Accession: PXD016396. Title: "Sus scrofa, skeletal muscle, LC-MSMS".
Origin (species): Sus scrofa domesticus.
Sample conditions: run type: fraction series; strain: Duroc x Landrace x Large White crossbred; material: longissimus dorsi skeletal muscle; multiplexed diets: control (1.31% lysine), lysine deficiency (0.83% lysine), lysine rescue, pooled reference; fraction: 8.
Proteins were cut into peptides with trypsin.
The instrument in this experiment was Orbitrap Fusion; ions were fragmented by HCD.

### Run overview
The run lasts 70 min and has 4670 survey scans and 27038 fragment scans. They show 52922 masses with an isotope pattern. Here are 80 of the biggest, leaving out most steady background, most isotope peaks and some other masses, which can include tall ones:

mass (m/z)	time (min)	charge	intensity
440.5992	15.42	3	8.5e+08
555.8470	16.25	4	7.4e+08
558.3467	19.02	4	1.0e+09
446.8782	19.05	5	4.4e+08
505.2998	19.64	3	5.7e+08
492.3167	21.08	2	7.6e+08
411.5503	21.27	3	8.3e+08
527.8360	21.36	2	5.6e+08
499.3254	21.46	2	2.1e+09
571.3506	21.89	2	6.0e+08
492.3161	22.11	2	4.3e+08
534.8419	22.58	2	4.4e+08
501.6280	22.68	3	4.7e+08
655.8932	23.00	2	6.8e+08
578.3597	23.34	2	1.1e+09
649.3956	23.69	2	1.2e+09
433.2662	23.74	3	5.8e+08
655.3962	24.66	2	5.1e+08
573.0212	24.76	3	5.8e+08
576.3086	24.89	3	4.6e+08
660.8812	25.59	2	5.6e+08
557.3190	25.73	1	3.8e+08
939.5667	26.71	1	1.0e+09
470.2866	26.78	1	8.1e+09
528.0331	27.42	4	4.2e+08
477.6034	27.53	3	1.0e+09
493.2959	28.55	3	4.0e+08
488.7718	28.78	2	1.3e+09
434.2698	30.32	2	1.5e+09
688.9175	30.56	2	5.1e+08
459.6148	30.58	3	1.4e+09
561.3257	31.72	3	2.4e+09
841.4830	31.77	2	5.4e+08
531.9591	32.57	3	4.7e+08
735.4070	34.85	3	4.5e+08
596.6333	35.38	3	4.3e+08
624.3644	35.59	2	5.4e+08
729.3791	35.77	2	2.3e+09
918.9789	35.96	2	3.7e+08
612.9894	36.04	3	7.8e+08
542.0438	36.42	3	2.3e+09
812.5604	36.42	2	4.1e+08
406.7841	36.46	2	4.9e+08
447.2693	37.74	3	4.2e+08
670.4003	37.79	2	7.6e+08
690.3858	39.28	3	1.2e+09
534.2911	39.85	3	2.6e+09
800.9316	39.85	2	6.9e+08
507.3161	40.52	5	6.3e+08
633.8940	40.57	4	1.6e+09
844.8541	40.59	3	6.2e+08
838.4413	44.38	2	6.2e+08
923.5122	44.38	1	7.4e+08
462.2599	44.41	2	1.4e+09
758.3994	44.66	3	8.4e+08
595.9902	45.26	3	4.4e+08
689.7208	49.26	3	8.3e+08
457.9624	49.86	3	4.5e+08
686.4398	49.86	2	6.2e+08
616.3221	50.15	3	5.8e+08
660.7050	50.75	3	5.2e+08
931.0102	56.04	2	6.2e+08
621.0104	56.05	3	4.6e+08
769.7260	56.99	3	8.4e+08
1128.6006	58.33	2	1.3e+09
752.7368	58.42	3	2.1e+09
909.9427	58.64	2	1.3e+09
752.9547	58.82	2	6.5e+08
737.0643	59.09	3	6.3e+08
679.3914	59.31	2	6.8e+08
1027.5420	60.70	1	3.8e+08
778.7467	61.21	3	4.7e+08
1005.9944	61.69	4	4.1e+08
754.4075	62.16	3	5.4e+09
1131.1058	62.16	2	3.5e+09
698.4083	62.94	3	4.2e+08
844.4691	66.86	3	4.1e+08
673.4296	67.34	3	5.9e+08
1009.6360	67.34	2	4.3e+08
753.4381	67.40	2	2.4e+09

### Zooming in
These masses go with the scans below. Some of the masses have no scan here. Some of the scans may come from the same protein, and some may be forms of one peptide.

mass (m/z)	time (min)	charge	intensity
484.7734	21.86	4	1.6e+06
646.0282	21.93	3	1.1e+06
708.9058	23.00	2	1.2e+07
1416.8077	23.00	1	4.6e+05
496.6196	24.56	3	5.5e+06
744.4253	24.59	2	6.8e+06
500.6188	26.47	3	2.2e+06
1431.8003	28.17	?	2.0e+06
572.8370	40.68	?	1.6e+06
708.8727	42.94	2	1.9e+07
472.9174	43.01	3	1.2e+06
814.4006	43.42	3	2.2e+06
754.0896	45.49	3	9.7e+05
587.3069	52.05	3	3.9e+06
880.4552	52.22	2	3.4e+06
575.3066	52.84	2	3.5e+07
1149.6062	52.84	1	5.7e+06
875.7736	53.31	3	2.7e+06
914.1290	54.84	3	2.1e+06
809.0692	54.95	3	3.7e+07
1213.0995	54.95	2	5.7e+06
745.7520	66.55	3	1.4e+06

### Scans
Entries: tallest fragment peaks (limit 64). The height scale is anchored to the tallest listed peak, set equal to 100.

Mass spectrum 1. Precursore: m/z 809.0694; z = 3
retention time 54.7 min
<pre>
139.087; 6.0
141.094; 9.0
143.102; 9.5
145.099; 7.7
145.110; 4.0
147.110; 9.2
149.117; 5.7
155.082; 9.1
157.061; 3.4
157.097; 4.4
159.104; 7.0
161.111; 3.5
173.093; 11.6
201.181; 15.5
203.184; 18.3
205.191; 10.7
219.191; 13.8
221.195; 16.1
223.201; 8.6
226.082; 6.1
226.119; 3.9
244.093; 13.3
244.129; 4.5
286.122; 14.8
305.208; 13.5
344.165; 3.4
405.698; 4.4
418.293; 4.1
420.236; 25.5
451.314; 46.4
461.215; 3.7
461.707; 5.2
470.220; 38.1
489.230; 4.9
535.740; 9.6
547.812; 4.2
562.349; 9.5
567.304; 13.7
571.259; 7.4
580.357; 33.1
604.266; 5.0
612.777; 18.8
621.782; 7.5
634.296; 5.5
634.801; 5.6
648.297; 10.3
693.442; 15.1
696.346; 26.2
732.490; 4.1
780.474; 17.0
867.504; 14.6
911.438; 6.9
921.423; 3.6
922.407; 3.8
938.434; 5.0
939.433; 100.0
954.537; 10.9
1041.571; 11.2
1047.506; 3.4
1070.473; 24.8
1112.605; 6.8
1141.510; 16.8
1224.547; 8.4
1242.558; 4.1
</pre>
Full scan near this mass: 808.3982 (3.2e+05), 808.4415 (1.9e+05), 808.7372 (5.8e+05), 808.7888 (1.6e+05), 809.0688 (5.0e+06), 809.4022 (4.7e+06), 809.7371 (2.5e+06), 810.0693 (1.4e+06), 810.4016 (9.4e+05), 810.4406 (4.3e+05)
Top candidate: (itraq8)-DFENEMATAASSSSLEK(itraq8)
Confidence in the match: secure, 99%
Protein: Actin, alpha skeletal muscle (ACTA1, P68137)
Matched peaks:
155.082  int. AT-H2O
173.093  int. AT
226.082  int. EN-H2O
226.119  int. ATA-H2O
244.093  int. EN
244.129  int. ATA
420.236  b1
451.314  y1
562.349  y2-H2O
567.304  b2
580.357  y2
693.442  y3
696.346  b3
780.474  y4
867.504  y5
911.438  a5
921.423  b5-H2O
922.407  b5-NH3
939.433  b5
954.537  y6
1041.571  y7
1070.473  b6
1112.605  y8
1141.510  b7
1224.547  b8-H2O
1242.558  b8

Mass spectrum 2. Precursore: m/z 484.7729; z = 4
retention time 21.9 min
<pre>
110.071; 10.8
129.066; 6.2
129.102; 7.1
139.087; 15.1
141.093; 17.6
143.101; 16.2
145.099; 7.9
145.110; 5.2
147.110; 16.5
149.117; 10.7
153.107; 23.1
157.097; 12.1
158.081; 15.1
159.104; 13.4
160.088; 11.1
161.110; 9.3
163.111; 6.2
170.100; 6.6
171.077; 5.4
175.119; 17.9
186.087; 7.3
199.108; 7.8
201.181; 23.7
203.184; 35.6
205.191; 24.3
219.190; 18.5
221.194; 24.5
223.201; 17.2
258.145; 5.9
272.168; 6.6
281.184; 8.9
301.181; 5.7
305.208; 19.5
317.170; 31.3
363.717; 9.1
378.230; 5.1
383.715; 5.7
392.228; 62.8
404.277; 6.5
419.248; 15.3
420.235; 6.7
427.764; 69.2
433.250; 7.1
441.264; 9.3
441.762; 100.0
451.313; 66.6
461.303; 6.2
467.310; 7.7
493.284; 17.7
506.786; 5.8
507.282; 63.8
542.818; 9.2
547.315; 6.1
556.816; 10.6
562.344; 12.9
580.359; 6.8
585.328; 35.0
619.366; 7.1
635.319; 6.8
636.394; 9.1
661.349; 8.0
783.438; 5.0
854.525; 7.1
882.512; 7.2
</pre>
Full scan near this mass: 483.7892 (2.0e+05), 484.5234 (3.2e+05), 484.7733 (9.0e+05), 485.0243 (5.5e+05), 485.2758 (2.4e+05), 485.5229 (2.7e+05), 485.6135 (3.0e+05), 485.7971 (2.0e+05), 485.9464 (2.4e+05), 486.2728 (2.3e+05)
Top candidate: (itraq8)-RHQGVMVGMGQK(itraq8)
Confidence in the match: secure, 99%
Protein: Actin, alpha skeletal muscle (ACTA1, P68137) (or a close relative)
Matched peaks:
110.071  Imm-H
129.102  int. GV-CO
157.097  int. GV
186.087  int. QG
363.717  b3++
383.715  b4-NH3++
392.228  b4++
433.250  b5-NH3++
441.762  b5++
451.313  y1
507.282  b6++
556.816  b7++
562.344  y2-NH3
580.359  b2-H2O
585.328  b8++
619.366  y3-NH3
636.394  y3
661.349  y10-NH3++
854.525  a5
882.512  b5

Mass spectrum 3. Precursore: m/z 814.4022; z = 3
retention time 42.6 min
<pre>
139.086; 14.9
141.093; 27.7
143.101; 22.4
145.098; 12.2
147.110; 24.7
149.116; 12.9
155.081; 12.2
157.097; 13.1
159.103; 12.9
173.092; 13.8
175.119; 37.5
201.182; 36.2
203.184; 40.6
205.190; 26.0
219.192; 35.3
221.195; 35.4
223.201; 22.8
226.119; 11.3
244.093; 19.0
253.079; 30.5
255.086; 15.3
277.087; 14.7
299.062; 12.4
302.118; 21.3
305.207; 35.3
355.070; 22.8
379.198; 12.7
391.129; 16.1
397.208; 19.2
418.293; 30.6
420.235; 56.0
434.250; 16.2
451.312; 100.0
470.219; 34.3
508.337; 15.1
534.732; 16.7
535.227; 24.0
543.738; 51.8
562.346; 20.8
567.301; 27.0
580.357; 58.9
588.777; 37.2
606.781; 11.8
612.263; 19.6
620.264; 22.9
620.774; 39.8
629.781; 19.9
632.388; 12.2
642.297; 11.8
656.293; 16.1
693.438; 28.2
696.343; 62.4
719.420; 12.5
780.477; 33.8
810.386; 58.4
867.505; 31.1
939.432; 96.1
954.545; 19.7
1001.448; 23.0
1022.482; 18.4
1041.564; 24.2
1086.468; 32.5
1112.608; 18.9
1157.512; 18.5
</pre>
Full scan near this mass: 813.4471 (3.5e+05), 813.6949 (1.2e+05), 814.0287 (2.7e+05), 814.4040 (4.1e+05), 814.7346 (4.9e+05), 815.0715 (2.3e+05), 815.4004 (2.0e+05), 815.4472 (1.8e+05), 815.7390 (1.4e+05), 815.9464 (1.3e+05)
Against scan 1, this peptide measures about 16.00 Da heavier. Shared peaks include scan 1's y1, y2, y3, y4, y5, y6, y7 and y8. Moved by the same mass: scan 1's b6 to 1086.468, b7 to 1157.512.
Top candidate: (itraq8)-DFENEM(ox)ATAASSSSLEK(itraq8)
Confidence in the match: secure, 99%
Protein: Actin, alpha skeletal muscle (ACTA1, P68137)
Matched peaks:
155.081  int. AT-H2O
173.092  int. AT
244.093  int. EN
420.235  b1
434.250  y5++
451.312  y1
562.346  y2-H2O
567.301  b2
580.357  y2
693.438  y3
696.343  b3
780.477  y4
810.386  b4
867.505  y5
939.432  b5
954.545  y6
1041.564  y7
1086.468  b6
1112.608  y8
1157.512  b7

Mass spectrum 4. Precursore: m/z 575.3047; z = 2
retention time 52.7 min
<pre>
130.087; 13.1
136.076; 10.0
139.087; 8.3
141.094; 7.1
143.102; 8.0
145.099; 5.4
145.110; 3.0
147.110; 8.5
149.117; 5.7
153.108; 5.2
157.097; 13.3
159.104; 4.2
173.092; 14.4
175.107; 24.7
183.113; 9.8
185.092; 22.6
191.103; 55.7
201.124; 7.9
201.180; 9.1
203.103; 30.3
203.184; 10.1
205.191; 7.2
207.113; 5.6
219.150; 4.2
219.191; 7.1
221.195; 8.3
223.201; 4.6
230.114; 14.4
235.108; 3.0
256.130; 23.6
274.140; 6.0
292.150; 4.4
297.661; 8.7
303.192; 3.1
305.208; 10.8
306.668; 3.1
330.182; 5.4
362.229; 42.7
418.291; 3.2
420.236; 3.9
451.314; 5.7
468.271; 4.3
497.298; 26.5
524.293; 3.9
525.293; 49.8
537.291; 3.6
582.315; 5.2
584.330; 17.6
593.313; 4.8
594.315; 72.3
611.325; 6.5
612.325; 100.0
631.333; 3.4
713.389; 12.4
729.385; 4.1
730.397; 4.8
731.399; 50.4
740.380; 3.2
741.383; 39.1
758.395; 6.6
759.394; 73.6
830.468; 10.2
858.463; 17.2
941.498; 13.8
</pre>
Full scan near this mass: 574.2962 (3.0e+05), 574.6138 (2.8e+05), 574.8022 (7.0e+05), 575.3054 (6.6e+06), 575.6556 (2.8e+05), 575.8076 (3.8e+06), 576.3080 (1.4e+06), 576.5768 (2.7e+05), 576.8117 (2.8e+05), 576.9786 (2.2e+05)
Top candidate: (itraq8)-GYSFVTTA
Confidence in the match: secure, 99%
Protein: Actin, alpha skeletal muscle (ACTA1, P68137)
Matched peaks:
136.076  Imm-Y
173.092  y2-H2O
175.107  int. TT-CO
183.113  int. VT-H2O
185.092  int. TT-H2O
191.103  y2
201.124  int. VT
203.103  int. TT
207.113  int. SF-CO
235.108  int. SF
274.140  y3-H2O
292.150  y3
362.229  b1
497.298  a2
525.293  b2
584.330  a3
594.315  b3-H2O
612.325  b3
731.399  a4
741.383  b4-H2O
759.394  b4
830.468  a5
858.463  b5
941.498  b6-H2O

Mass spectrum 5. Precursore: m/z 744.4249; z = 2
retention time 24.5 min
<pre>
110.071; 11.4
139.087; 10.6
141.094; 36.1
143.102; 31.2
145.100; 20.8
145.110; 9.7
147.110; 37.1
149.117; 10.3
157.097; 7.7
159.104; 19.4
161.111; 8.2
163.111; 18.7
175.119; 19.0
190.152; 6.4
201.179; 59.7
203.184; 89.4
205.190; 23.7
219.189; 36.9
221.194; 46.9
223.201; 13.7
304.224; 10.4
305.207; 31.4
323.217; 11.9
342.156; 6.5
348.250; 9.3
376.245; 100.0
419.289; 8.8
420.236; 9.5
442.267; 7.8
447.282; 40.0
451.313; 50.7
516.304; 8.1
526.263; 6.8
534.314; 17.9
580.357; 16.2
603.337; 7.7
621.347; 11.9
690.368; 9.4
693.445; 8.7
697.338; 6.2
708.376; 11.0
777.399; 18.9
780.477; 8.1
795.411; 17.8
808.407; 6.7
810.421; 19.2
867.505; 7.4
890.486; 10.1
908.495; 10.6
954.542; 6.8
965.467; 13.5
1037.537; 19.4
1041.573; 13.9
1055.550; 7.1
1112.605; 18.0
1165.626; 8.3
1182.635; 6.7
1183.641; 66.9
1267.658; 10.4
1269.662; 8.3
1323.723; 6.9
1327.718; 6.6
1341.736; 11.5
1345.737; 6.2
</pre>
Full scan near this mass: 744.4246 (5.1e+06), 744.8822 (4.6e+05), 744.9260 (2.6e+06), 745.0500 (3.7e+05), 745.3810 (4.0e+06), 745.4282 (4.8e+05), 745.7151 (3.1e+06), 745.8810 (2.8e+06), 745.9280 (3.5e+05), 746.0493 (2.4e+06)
Against scan 1, the neutral mass is about 937.35 Da lighter. The peaks in common include scan 1's y1, y2, y3, y4, y5, y6, y7 and y8.
Top candidate: (itraq8)-AASSSSLEK(itraq8)
Confidence in the match: secure, 99%
Protein: Actin, alpha skeletal muscle (ACTA1, P68137) (or a close relative)
Matched peaks:
348.250  a1
376.245  b1
419.289  a2
447.282  b2
451.313  y1
516.304  b3-H2O
534.314  b3
580.357  y2
603.337  b4-H2O
621.347  b4
690.368  b5-H2O
693.445  y3
708.376  b5
777.399  b6-H2O
780.477  y4
795.411  b6
867.505  y5
890.486  b7-H2O
908.495  b7
954.542  y6
1037.537  b8
1041.573  y7
1112.605  y8

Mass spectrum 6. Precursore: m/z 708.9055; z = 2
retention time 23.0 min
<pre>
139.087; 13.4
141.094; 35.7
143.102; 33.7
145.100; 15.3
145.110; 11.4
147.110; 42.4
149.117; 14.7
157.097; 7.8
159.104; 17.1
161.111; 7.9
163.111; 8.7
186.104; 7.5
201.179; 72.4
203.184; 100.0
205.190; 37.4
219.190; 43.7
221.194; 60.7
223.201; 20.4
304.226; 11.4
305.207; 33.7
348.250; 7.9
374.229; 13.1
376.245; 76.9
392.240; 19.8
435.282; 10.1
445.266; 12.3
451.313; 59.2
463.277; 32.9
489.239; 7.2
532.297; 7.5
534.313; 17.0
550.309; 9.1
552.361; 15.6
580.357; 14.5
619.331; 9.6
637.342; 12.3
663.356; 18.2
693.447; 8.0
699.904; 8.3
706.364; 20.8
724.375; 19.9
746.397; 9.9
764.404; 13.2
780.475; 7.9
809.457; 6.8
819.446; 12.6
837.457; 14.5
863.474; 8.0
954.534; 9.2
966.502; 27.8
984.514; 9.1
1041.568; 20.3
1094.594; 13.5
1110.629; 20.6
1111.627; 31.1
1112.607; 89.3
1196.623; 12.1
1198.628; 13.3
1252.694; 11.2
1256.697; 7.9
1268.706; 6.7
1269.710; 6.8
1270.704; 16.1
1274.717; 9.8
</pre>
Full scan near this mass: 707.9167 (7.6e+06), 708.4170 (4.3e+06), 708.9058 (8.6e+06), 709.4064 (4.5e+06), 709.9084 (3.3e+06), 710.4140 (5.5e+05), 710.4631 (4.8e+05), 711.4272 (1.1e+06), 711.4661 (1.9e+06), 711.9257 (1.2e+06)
Relative to scan 5, the neutral mass is about 71.04 Da lighter. Shared peaks include scan 5's b1, y1, y2, y3, y4, y6 and y7. Shifted by that mass: that scan's b3 to 463.277 (b2 here), b4 to 550.309 (b3 here), b5 to 637.342 (b4 here), b6 to 724.375 (b5 here), b7 to 837.457 (b6 here).
Top candidate: (itraq8)-ASSSSLEK(itraq8)
Confidence in the match: secure, 99%
Protein: Actin, alpha skeletal muscle (ACTA1, P68137) (or a close relative)
Matched peaks:
348.250  a1
376.245  b1
435.282  a2
445.266  b2-H2O
451.313  y1
463.277  b2
532.297  b3-H2O
550.309  b3
580.357  y2
619.331  b4-H2O
637.342  b4
693.447  y3
699.904  prec-H2O++
706.364  b5-H2O
724.375  b5
780.475  y4
809.457  a6
819.446  b6-H2O
837.457  b6
954.534  y6
966.502  b7
1041.568  y7

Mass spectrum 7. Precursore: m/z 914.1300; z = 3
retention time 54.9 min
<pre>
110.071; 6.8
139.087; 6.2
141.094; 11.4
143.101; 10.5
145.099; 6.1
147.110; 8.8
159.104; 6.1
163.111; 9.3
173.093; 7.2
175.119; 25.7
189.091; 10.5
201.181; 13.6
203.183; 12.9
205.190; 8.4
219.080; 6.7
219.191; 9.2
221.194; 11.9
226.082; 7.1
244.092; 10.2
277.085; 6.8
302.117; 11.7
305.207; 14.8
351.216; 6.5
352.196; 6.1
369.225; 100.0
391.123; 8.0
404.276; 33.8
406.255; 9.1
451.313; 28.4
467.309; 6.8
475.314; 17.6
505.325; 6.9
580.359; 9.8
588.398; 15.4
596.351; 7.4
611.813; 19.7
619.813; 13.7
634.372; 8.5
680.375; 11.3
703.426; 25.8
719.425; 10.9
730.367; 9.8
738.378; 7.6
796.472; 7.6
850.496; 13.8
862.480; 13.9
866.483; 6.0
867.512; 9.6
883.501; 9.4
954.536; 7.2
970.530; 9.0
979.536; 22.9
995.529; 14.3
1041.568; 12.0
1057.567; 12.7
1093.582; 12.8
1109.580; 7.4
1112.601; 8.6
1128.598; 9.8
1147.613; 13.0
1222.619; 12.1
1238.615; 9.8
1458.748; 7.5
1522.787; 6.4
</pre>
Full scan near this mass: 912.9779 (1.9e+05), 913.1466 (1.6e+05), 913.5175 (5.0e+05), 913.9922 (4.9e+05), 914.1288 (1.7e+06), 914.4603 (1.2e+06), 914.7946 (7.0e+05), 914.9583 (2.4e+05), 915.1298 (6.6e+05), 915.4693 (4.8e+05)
Top candidate: (itraq8)-VALDFENEMSM(ox)AAASSSVEK(itraq8)
Confidence in the match: uncertain, 55%
Close rivals: (itraq8)-VALDFENEM(ox)SMAAASSSVEK(itraq8), uncertain, 45%
The doubt is over which residue is modified.
Protein: a variant or close relative of Actin, alpha skeletal muscle (ACTA1, P68137)
Matched peaks under the best match:
404.276  b1
451.313  y1
475.314  b2
580.359  y2
588.398  b3
703.426  b4
850.496  b5
979.536  b6
1093.582  b7
1222.619  b8

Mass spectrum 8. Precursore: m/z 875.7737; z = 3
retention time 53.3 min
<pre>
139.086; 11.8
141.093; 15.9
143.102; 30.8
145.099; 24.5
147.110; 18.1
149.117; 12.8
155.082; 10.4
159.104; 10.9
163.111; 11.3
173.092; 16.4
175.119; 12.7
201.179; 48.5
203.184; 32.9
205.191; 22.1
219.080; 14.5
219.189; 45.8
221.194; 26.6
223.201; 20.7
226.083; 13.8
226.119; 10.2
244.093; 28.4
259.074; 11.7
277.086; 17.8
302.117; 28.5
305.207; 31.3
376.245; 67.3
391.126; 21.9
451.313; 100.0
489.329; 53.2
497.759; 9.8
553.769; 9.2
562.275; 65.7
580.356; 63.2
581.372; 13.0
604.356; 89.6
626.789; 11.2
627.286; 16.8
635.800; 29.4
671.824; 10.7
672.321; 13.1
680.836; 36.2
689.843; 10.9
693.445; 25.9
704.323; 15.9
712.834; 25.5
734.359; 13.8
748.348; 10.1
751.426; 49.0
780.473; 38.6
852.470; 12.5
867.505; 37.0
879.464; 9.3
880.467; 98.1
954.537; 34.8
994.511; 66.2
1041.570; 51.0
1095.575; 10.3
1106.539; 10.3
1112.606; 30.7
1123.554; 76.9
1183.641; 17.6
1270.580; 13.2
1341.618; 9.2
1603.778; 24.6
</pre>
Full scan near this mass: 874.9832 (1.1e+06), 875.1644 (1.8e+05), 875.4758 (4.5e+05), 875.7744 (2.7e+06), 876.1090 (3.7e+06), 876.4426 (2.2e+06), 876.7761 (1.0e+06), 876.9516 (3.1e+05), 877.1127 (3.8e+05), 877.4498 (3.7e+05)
Against scan 3, the neutral mass is about 184.11 Da heavier. The peaks in common include scan 3's y1, y2, y3, y4, y5, y6, y7 and y8. Shifted by that mass: scan 3's b1 to 604.356 (b3 here), b2 to 751.426 (b4 here), b3 to 880.467 (b5 here), b4 to 994.511 (b6 here), b5 to 1123.554 (b7 here).
Top candidate: (itraq8)-ALDFENEM(ox)ATAASSSSLEK(itraq8)
Confidence in the match: secure, 99%
Protein: Actin, alpha skeletal muscle (ACTA1, P68137)
Matched peaks:
155.082  int. AT-H2O
173.092  int. AT
219.080  int. M(ox)A
226.083  int. EN-H2O
244.093  int. EN
259.074  int. EM(ox)-H2O
277.086  int. EM(ox)
376.245  b1
391.126  int. NEM(ox)
451.313  y1
489.329  b2
580.356  y2
604.356  b3
693.445  y3
751.426  b4
780.473  y4
852.470  a5
867.505  y5
880.467  b5
954.537  y6
994.511  b6
1041.570  y7
1095.575  y8-NH3
1112.606  y8
1123.554  b7
1183.641  y9
1270.580  b8
1341.618  b9

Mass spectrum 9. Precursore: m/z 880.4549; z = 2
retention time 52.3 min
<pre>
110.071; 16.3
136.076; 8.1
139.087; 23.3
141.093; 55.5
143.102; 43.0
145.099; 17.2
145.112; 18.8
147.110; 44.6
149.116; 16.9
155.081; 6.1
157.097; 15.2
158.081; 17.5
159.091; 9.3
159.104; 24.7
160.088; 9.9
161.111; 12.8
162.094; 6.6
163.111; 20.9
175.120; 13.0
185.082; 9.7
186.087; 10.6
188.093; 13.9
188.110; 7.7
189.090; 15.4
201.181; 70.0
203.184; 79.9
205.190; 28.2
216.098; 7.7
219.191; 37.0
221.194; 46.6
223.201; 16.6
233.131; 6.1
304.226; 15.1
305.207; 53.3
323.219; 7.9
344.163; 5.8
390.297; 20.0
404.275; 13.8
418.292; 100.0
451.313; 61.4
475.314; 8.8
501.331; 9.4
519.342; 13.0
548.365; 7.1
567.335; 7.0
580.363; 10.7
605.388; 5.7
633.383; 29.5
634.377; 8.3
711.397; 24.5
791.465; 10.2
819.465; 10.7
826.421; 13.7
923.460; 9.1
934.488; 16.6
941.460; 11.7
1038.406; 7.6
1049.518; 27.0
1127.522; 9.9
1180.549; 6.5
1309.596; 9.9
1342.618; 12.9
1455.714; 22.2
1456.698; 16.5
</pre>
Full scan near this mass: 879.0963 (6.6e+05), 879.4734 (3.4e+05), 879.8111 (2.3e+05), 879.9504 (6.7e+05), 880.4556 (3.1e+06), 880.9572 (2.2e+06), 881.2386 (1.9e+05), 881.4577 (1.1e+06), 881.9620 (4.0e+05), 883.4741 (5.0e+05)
Top candidate: (itraq8)-ITNWDDMEK(itraq8)
Confidence in the match: secure, 99%
Protein: Actin, alpha skeletal muscle (ACTA1, P68137)
Matched peaks:
159.091  Imm-W
390.297  a1
418.292  b1
451.313  y1
501.331  b2-H2O
519.342  b2
580.363  y2
605.388  a3
633.383  b3
711.397  y3
791.465  a4
819.465  b4
826.421  y4
934.488  b5
941.460  y5
1049.518  b6
1127.522  y6
1180.549  b7
1309.596  b8
1342.618  y8

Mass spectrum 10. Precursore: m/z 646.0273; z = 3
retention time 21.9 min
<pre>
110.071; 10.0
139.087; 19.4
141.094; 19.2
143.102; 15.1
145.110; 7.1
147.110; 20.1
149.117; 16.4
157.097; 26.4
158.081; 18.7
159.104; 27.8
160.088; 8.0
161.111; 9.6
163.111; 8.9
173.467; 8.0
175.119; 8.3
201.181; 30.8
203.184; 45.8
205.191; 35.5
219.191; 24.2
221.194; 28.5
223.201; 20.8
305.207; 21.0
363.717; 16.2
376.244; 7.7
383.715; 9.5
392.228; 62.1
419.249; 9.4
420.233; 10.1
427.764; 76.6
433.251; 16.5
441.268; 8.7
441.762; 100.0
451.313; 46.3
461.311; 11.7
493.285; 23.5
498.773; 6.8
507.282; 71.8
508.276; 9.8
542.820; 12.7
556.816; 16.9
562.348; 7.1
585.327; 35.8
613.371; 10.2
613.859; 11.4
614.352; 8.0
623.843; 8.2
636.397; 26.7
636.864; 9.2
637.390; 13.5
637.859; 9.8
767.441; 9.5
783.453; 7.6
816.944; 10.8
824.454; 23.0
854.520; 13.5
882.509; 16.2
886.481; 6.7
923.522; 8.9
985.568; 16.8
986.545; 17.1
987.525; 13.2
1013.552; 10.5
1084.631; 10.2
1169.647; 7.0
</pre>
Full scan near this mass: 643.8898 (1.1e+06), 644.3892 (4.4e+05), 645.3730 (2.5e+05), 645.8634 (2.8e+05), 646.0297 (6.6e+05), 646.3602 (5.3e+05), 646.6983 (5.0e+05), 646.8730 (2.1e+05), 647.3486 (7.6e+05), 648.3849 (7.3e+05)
Same neutral mass as scan 2, in a different charge state and at about the same time. Recurring here: scan 2's b4++, b5, b5++, b6++, b7++, b8++, y1 and y3.
Top candidate: (itraq8)-RHQGVMVGMGQK(itraq8)
Confidence in the match: secure, 99%
Protein: Actin, alpha skeletal muscle (ACTA1, P68137) (or a close relative)
Matched peaks:
110.071  Imm-H
157.097  int. GV
363.717  b3++
383.715  b4-NH3++
392.228  b4++
433.251  b5-NH3++
441.762  b5++
451.313  y1
461.311  b1
498.773  b6-NH3++
507.282  b6++
556.816  b7++
562.348  y2-NH3
585.327  b8++
636.397  y3
767.441  y4
783.453  b4
824.454  y5
854.520  a5
882.509  b5
923.522  y6
985.568  a6
1013.552  b6
1169.647  b8

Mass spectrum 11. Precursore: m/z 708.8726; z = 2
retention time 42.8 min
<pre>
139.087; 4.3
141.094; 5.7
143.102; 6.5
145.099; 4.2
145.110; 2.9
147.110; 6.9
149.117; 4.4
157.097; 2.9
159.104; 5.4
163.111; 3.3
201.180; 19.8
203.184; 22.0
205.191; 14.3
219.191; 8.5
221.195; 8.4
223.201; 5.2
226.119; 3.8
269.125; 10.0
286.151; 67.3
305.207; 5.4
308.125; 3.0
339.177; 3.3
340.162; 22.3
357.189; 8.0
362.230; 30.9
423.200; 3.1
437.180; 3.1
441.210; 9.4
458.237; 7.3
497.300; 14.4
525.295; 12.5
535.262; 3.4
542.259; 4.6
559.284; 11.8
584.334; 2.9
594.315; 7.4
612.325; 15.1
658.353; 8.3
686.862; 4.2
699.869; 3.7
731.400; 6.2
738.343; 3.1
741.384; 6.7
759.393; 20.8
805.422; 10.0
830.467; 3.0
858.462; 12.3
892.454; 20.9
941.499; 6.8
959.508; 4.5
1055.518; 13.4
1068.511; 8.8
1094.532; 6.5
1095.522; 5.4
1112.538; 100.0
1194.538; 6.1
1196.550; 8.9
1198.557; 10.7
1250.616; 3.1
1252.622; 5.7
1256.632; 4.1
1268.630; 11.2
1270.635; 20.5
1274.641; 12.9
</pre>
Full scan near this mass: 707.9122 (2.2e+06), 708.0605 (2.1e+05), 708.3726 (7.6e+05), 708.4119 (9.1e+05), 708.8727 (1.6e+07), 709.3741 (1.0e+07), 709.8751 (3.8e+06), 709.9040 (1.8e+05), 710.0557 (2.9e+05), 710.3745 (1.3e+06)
Against scan 4, this peptide measures about 267.14 Da heavier. The peaks in common include scan 4's b2, b3, b4 and b5. Moved by the same mass: scan 4's y2 to 458.237 (y4 here), y3 to 559.284 (y5 here).
Top candidate: (itraq8)-GYSFVTTAE(-h2o)R
Confidence in the match: probable, 85%
Protein: Actin, alpha skeletal muscle (ACTA1, P68137)
Matched peaks:
269.125  y2-NH3
286.151  y2
339.177  y3-H2O
340.162  y3-NH3
357.189  y3
441.210  y4-NH3
458.237  y4
497.300  a2
525.295  b2
542.259  y5-NH3
559.284  y5
584.334  a3
594.315  b3-H2O
612.325  b3
658.353  y6
699.869  prec-H2O++
731.400  a4
741.384  b4-H2O
759.393  b4
805.422  y7
830.467  a5
858.462  b5
892.454  y8
941.499  b6-H2O
959.508  b6
1055.518  y9

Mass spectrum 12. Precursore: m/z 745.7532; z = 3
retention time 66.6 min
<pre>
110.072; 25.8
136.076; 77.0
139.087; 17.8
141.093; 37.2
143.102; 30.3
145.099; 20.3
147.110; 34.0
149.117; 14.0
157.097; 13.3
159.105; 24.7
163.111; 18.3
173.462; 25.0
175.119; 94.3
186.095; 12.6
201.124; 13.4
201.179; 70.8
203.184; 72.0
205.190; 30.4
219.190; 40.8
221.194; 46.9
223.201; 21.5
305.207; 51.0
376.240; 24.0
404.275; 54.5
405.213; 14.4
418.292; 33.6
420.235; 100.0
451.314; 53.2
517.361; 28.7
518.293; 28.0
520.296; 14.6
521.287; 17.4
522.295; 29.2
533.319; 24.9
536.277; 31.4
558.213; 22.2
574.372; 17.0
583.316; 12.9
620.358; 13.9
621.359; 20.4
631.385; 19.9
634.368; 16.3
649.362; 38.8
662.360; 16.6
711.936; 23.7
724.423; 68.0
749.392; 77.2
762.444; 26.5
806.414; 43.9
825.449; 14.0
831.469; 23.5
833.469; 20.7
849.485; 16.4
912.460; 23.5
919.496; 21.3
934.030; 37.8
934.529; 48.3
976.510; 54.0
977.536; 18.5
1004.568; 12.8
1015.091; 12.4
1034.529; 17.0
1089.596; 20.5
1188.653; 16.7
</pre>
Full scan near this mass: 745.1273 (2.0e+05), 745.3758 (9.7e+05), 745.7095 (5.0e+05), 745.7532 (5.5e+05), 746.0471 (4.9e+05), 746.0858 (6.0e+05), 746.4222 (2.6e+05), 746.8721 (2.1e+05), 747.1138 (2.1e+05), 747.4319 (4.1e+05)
Top candidate: (itraq8)-DLTDYLM(ox)K(itraq8)ILTER
Confidence in the match: probable, 95%
Protein: Actin, alpha skeletal muscle (ACTA1, P68137) (or a close relative)
Matched peaks:
136.076  Imm-Y
175.119  y1
405.213  y3
420.235  b1
518.293  y4
533.319  b2
631.385  y5
634.368  b3
724.423  prec-CH4SO+++
749.392  b4
912.460  b5

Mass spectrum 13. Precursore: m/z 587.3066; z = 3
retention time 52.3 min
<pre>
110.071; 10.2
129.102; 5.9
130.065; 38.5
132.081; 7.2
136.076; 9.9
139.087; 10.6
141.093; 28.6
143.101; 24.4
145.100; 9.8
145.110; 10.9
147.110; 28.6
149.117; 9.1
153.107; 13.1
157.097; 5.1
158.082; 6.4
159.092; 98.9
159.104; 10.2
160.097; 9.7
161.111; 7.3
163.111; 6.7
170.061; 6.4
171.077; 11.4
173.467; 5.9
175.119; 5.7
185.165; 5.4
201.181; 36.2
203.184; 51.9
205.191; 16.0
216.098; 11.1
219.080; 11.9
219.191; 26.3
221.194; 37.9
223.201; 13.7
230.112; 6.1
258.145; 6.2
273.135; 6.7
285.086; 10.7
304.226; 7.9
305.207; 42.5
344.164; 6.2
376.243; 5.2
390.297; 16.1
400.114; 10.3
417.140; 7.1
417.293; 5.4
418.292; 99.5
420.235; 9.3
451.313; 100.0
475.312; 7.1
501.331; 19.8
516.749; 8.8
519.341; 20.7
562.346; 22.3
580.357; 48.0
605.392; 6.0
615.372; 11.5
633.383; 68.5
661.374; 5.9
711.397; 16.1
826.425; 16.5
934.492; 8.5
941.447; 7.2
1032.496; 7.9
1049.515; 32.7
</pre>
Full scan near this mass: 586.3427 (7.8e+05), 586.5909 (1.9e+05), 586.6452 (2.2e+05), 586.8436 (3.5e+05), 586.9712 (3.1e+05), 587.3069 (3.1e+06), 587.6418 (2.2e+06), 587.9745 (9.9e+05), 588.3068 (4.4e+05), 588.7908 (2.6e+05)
The same neutral mass as scan 9, at another charge and at about the same time. Recurring here: that scan's b3, b5, b6, y1, y2, y3, y4 and y5.
Top candidate: (itraq8)-ITNWDDMEK(itraq8)
Confidence in the match: secure, 99%
Protein: Actin, alpha skeletal muscle (ACTA1, P68137)
Matched peaks:
159.092  Imm-W
160.097  Imm-W iso1
216.098  int. TN
390.297  a1
417.140  int. WDD
418.292  b1
451.313  y1
501.331  b2-H2O
519.341  b2
562.346  y2-H2O
580.357  y2
605.392  a3
615.372  b3-H2O
633.383  b3
711.397  y3
826.425  y4
934.492  b5
941.447  y5
1032.496  b6-NH3
1049.515  b6

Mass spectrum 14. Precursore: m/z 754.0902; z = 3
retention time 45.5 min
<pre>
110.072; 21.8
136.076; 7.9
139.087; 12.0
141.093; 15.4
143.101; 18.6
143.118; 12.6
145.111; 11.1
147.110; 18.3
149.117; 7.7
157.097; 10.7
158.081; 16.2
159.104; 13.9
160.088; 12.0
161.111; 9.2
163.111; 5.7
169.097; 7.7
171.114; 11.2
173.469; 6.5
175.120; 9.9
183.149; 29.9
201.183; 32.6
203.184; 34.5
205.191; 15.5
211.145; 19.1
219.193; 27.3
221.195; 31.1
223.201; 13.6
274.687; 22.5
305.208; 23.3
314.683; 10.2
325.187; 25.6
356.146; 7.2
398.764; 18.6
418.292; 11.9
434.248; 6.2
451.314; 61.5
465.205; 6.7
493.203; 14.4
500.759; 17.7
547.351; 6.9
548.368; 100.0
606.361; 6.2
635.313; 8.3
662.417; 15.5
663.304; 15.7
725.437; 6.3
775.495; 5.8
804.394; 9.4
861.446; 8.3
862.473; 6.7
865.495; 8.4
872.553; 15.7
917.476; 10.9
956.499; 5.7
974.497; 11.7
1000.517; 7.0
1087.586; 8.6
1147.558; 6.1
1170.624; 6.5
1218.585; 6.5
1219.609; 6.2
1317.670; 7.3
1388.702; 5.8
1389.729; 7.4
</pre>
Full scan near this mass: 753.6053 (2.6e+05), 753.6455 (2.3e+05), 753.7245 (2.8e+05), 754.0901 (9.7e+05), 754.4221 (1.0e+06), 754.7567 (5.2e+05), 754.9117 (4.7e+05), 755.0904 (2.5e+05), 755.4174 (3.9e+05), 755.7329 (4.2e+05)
Top candidate: VAPEEHPTLLTEAPLNPK(itraq8)
Confidence in the match: secure, 99%
Protein: Actin, alpha skeletal muscle (ACTA1, P68137)
Matched peaks:
110.072  Imm-H
143.118  a2
171.114  b2
274.687  y2++
325.187  int. PLN
356.146  int. PEE
451.314  y1
465.205  int. EHPT
493.203  int. PEEH
548.368  y2
635.313  a6
662.417  y3
663.304  b6
775.495  y4
872.553  y5
956.499  b9-H2O
974.497  b9
1087.586  b10
1170.624  b11-H2O
1317.670  b12
1388.702  b13

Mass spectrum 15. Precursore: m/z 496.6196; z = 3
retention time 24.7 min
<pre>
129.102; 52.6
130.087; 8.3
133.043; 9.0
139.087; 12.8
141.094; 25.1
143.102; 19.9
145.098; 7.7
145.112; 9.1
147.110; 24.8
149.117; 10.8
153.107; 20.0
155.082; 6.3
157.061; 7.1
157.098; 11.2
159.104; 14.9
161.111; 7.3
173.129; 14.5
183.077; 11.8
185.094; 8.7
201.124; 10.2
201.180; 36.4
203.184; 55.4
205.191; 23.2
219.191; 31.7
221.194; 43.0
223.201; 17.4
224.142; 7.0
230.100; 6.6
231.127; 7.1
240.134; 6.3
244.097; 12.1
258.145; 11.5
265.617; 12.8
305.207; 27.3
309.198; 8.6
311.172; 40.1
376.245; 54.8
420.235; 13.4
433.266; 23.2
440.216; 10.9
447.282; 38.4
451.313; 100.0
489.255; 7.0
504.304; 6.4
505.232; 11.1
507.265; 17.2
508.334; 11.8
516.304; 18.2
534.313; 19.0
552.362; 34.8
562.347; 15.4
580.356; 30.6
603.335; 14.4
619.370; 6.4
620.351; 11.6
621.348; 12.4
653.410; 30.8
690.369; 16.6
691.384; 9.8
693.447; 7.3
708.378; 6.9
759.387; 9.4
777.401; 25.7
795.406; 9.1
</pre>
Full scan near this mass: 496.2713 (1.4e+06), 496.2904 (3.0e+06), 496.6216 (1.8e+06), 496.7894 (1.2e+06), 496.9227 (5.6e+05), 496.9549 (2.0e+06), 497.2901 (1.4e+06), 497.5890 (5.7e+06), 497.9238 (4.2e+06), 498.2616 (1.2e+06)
The same neutral mass as scan 5, in a different charge state and at about the same time. Recurring here: that scan's b2, b3, b4, b5, b6, y1, y2 and y3.
Top candidate: (itraq8)-AASSSSLEK(itraq8)
Confidence in the match: secure, 99%
Protein: Actin, alpha skeletal muscle (ACTA1, P68137) (or a close relative)
Matched peaks:
305.207  tag ion
376.245  b1
447.282  b2
451.313  y1
516.304  b3-H2O
534.313  b3
562.347  y2-H2O
580.356  y2
603.335  b4-H2O
621.348  b4
690.369  b5-H2O
693.447  y3
708.378  b5
777.401  b6-H2O
795.406  b6

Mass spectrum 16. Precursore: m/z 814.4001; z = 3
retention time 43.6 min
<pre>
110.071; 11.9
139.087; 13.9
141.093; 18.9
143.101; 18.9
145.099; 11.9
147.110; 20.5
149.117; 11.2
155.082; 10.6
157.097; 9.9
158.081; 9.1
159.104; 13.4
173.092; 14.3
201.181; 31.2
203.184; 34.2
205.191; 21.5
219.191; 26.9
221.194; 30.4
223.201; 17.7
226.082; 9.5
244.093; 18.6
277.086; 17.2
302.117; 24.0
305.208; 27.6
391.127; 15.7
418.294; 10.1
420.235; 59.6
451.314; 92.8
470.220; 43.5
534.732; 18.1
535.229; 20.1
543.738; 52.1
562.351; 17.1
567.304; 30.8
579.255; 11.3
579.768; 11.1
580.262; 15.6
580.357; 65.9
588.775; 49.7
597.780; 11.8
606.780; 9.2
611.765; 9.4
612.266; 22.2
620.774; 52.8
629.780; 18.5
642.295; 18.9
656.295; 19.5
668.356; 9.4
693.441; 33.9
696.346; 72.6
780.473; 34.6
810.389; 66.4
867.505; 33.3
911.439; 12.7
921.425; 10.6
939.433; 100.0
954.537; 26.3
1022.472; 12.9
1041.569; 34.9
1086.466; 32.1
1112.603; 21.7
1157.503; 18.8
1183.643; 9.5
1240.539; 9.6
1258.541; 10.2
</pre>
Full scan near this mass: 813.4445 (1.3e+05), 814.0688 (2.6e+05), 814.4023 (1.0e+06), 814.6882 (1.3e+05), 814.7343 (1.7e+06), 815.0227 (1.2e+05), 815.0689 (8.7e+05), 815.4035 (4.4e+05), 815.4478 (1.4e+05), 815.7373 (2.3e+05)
Same precursor as scan 3. Recurring here: that scan's y1, y2, y3, y4, y5, y6, y7 and y8.
Top candidate: (itraq8)-DFENEM(ox)ATAASSSSLEK(itraq8)
Confidence in the match: secure, 99%
Protein: Actin, alpha skeletal muscle (ACTA1, P68137)
Matched peaks:
155.082  int. AT-H2O
173.092  int. AT
226.082  int. EN-H2O
244.093  int. EN
277.086  int. EM(ox)
391.127  int. NEM(ox)
420.235  b1
451.314  y1
562.351  y2-H2O
567.304  b2
580.357  y2
668.356  a3
693.441  y3
696.346  b3
780.473  y4
810.389  b4
867.505  y5
911.439  a5
921.425  b5-H2O
939.433  b5
954.537  y6
1022.472  b6-CH4SO
1041.569  y7
1086.466  b6
1112.603  y8
1157.503  b7
1183.643  y9
1240.539  b8-H2O
1258.541  b8

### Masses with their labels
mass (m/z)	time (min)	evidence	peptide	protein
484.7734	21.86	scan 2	(itraq8)-RHQGVMVGMGQK(itraq8)	ACTA1 (or a close relative)
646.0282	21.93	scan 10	(itraq8)-RHQGVMVGMGQK(itraq8)	ACTA1 (or a close relative)
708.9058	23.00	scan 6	(itraq8)-ASSSSLEK(itraq8)	ACTA1 (or a close relative)
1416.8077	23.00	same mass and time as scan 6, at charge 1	(itraq8)-ASSSSLEK(itraq8)	ACTA1 (or a close relative)
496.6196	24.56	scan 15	(itraq8)-AASSSSLEK(itraq8)	ACTA1 (or a close relative)
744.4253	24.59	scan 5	(itraq8)-AASSSSLEK(itraq8)	ACTA1 (or a close relative)
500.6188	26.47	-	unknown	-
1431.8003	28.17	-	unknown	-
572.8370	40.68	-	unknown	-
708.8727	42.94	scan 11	(itraq8)-GYSFVTTAE(-h2o)R	ACTA1
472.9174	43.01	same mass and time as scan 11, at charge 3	(itraq8)-GYSFVTTAE(-h2o)R	ACTA1
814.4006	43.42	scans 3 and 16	(itraq8)-DFENEM(ox)ATAASSSSLEK(itraq8)	ACTA1
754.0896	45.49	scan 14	VAPEEHPTLLTEAPLNPK(itraq8)	ACTA1
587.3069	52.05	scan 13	(itraq8)-ITNWDDMEK(itraq8)	ACTA1
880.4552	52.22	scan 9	(itraq8)-ITNWDDMEK(itraq8)	ACTA1
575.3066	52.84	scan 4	(itraq8)-GYSFVTTA	ACTA1
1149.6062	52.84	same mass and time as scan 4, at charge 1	(itraq8)-GYSFVTTA	ACTA1
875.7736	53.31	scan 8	(itraq8)-ALDFENEM(ox)ATAASSSSLEK(itraq8)	ACTA1
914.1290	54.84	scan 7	(itraq8)-VALDFENEMSM(ox)AAASSSVEK(itraq8) (site uncertain)	a variant or close relative of ACTA1
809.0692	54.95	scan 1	(itraq8)-DFENEMATAASSSSLEK(itraq8)	ACTA1
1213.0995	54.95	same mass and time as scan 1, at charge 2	(itraq8)-DFENEMATAASSSSLEK(itraq8)	ACTA1
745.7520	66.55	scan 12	(itraq8)-DLTDYLM(ox)K(itraq8)ILTER	ACTA1 (or a close relative)

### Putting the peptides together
- Scans 1, 2, 3, 4, 5, 6, 7, 8, 9, 10, 11, 12, 13, 14, 15 and 16: 11 peptides of Actin, alpha skeletal muscle (ACTA1, P68137) or of its close relatives.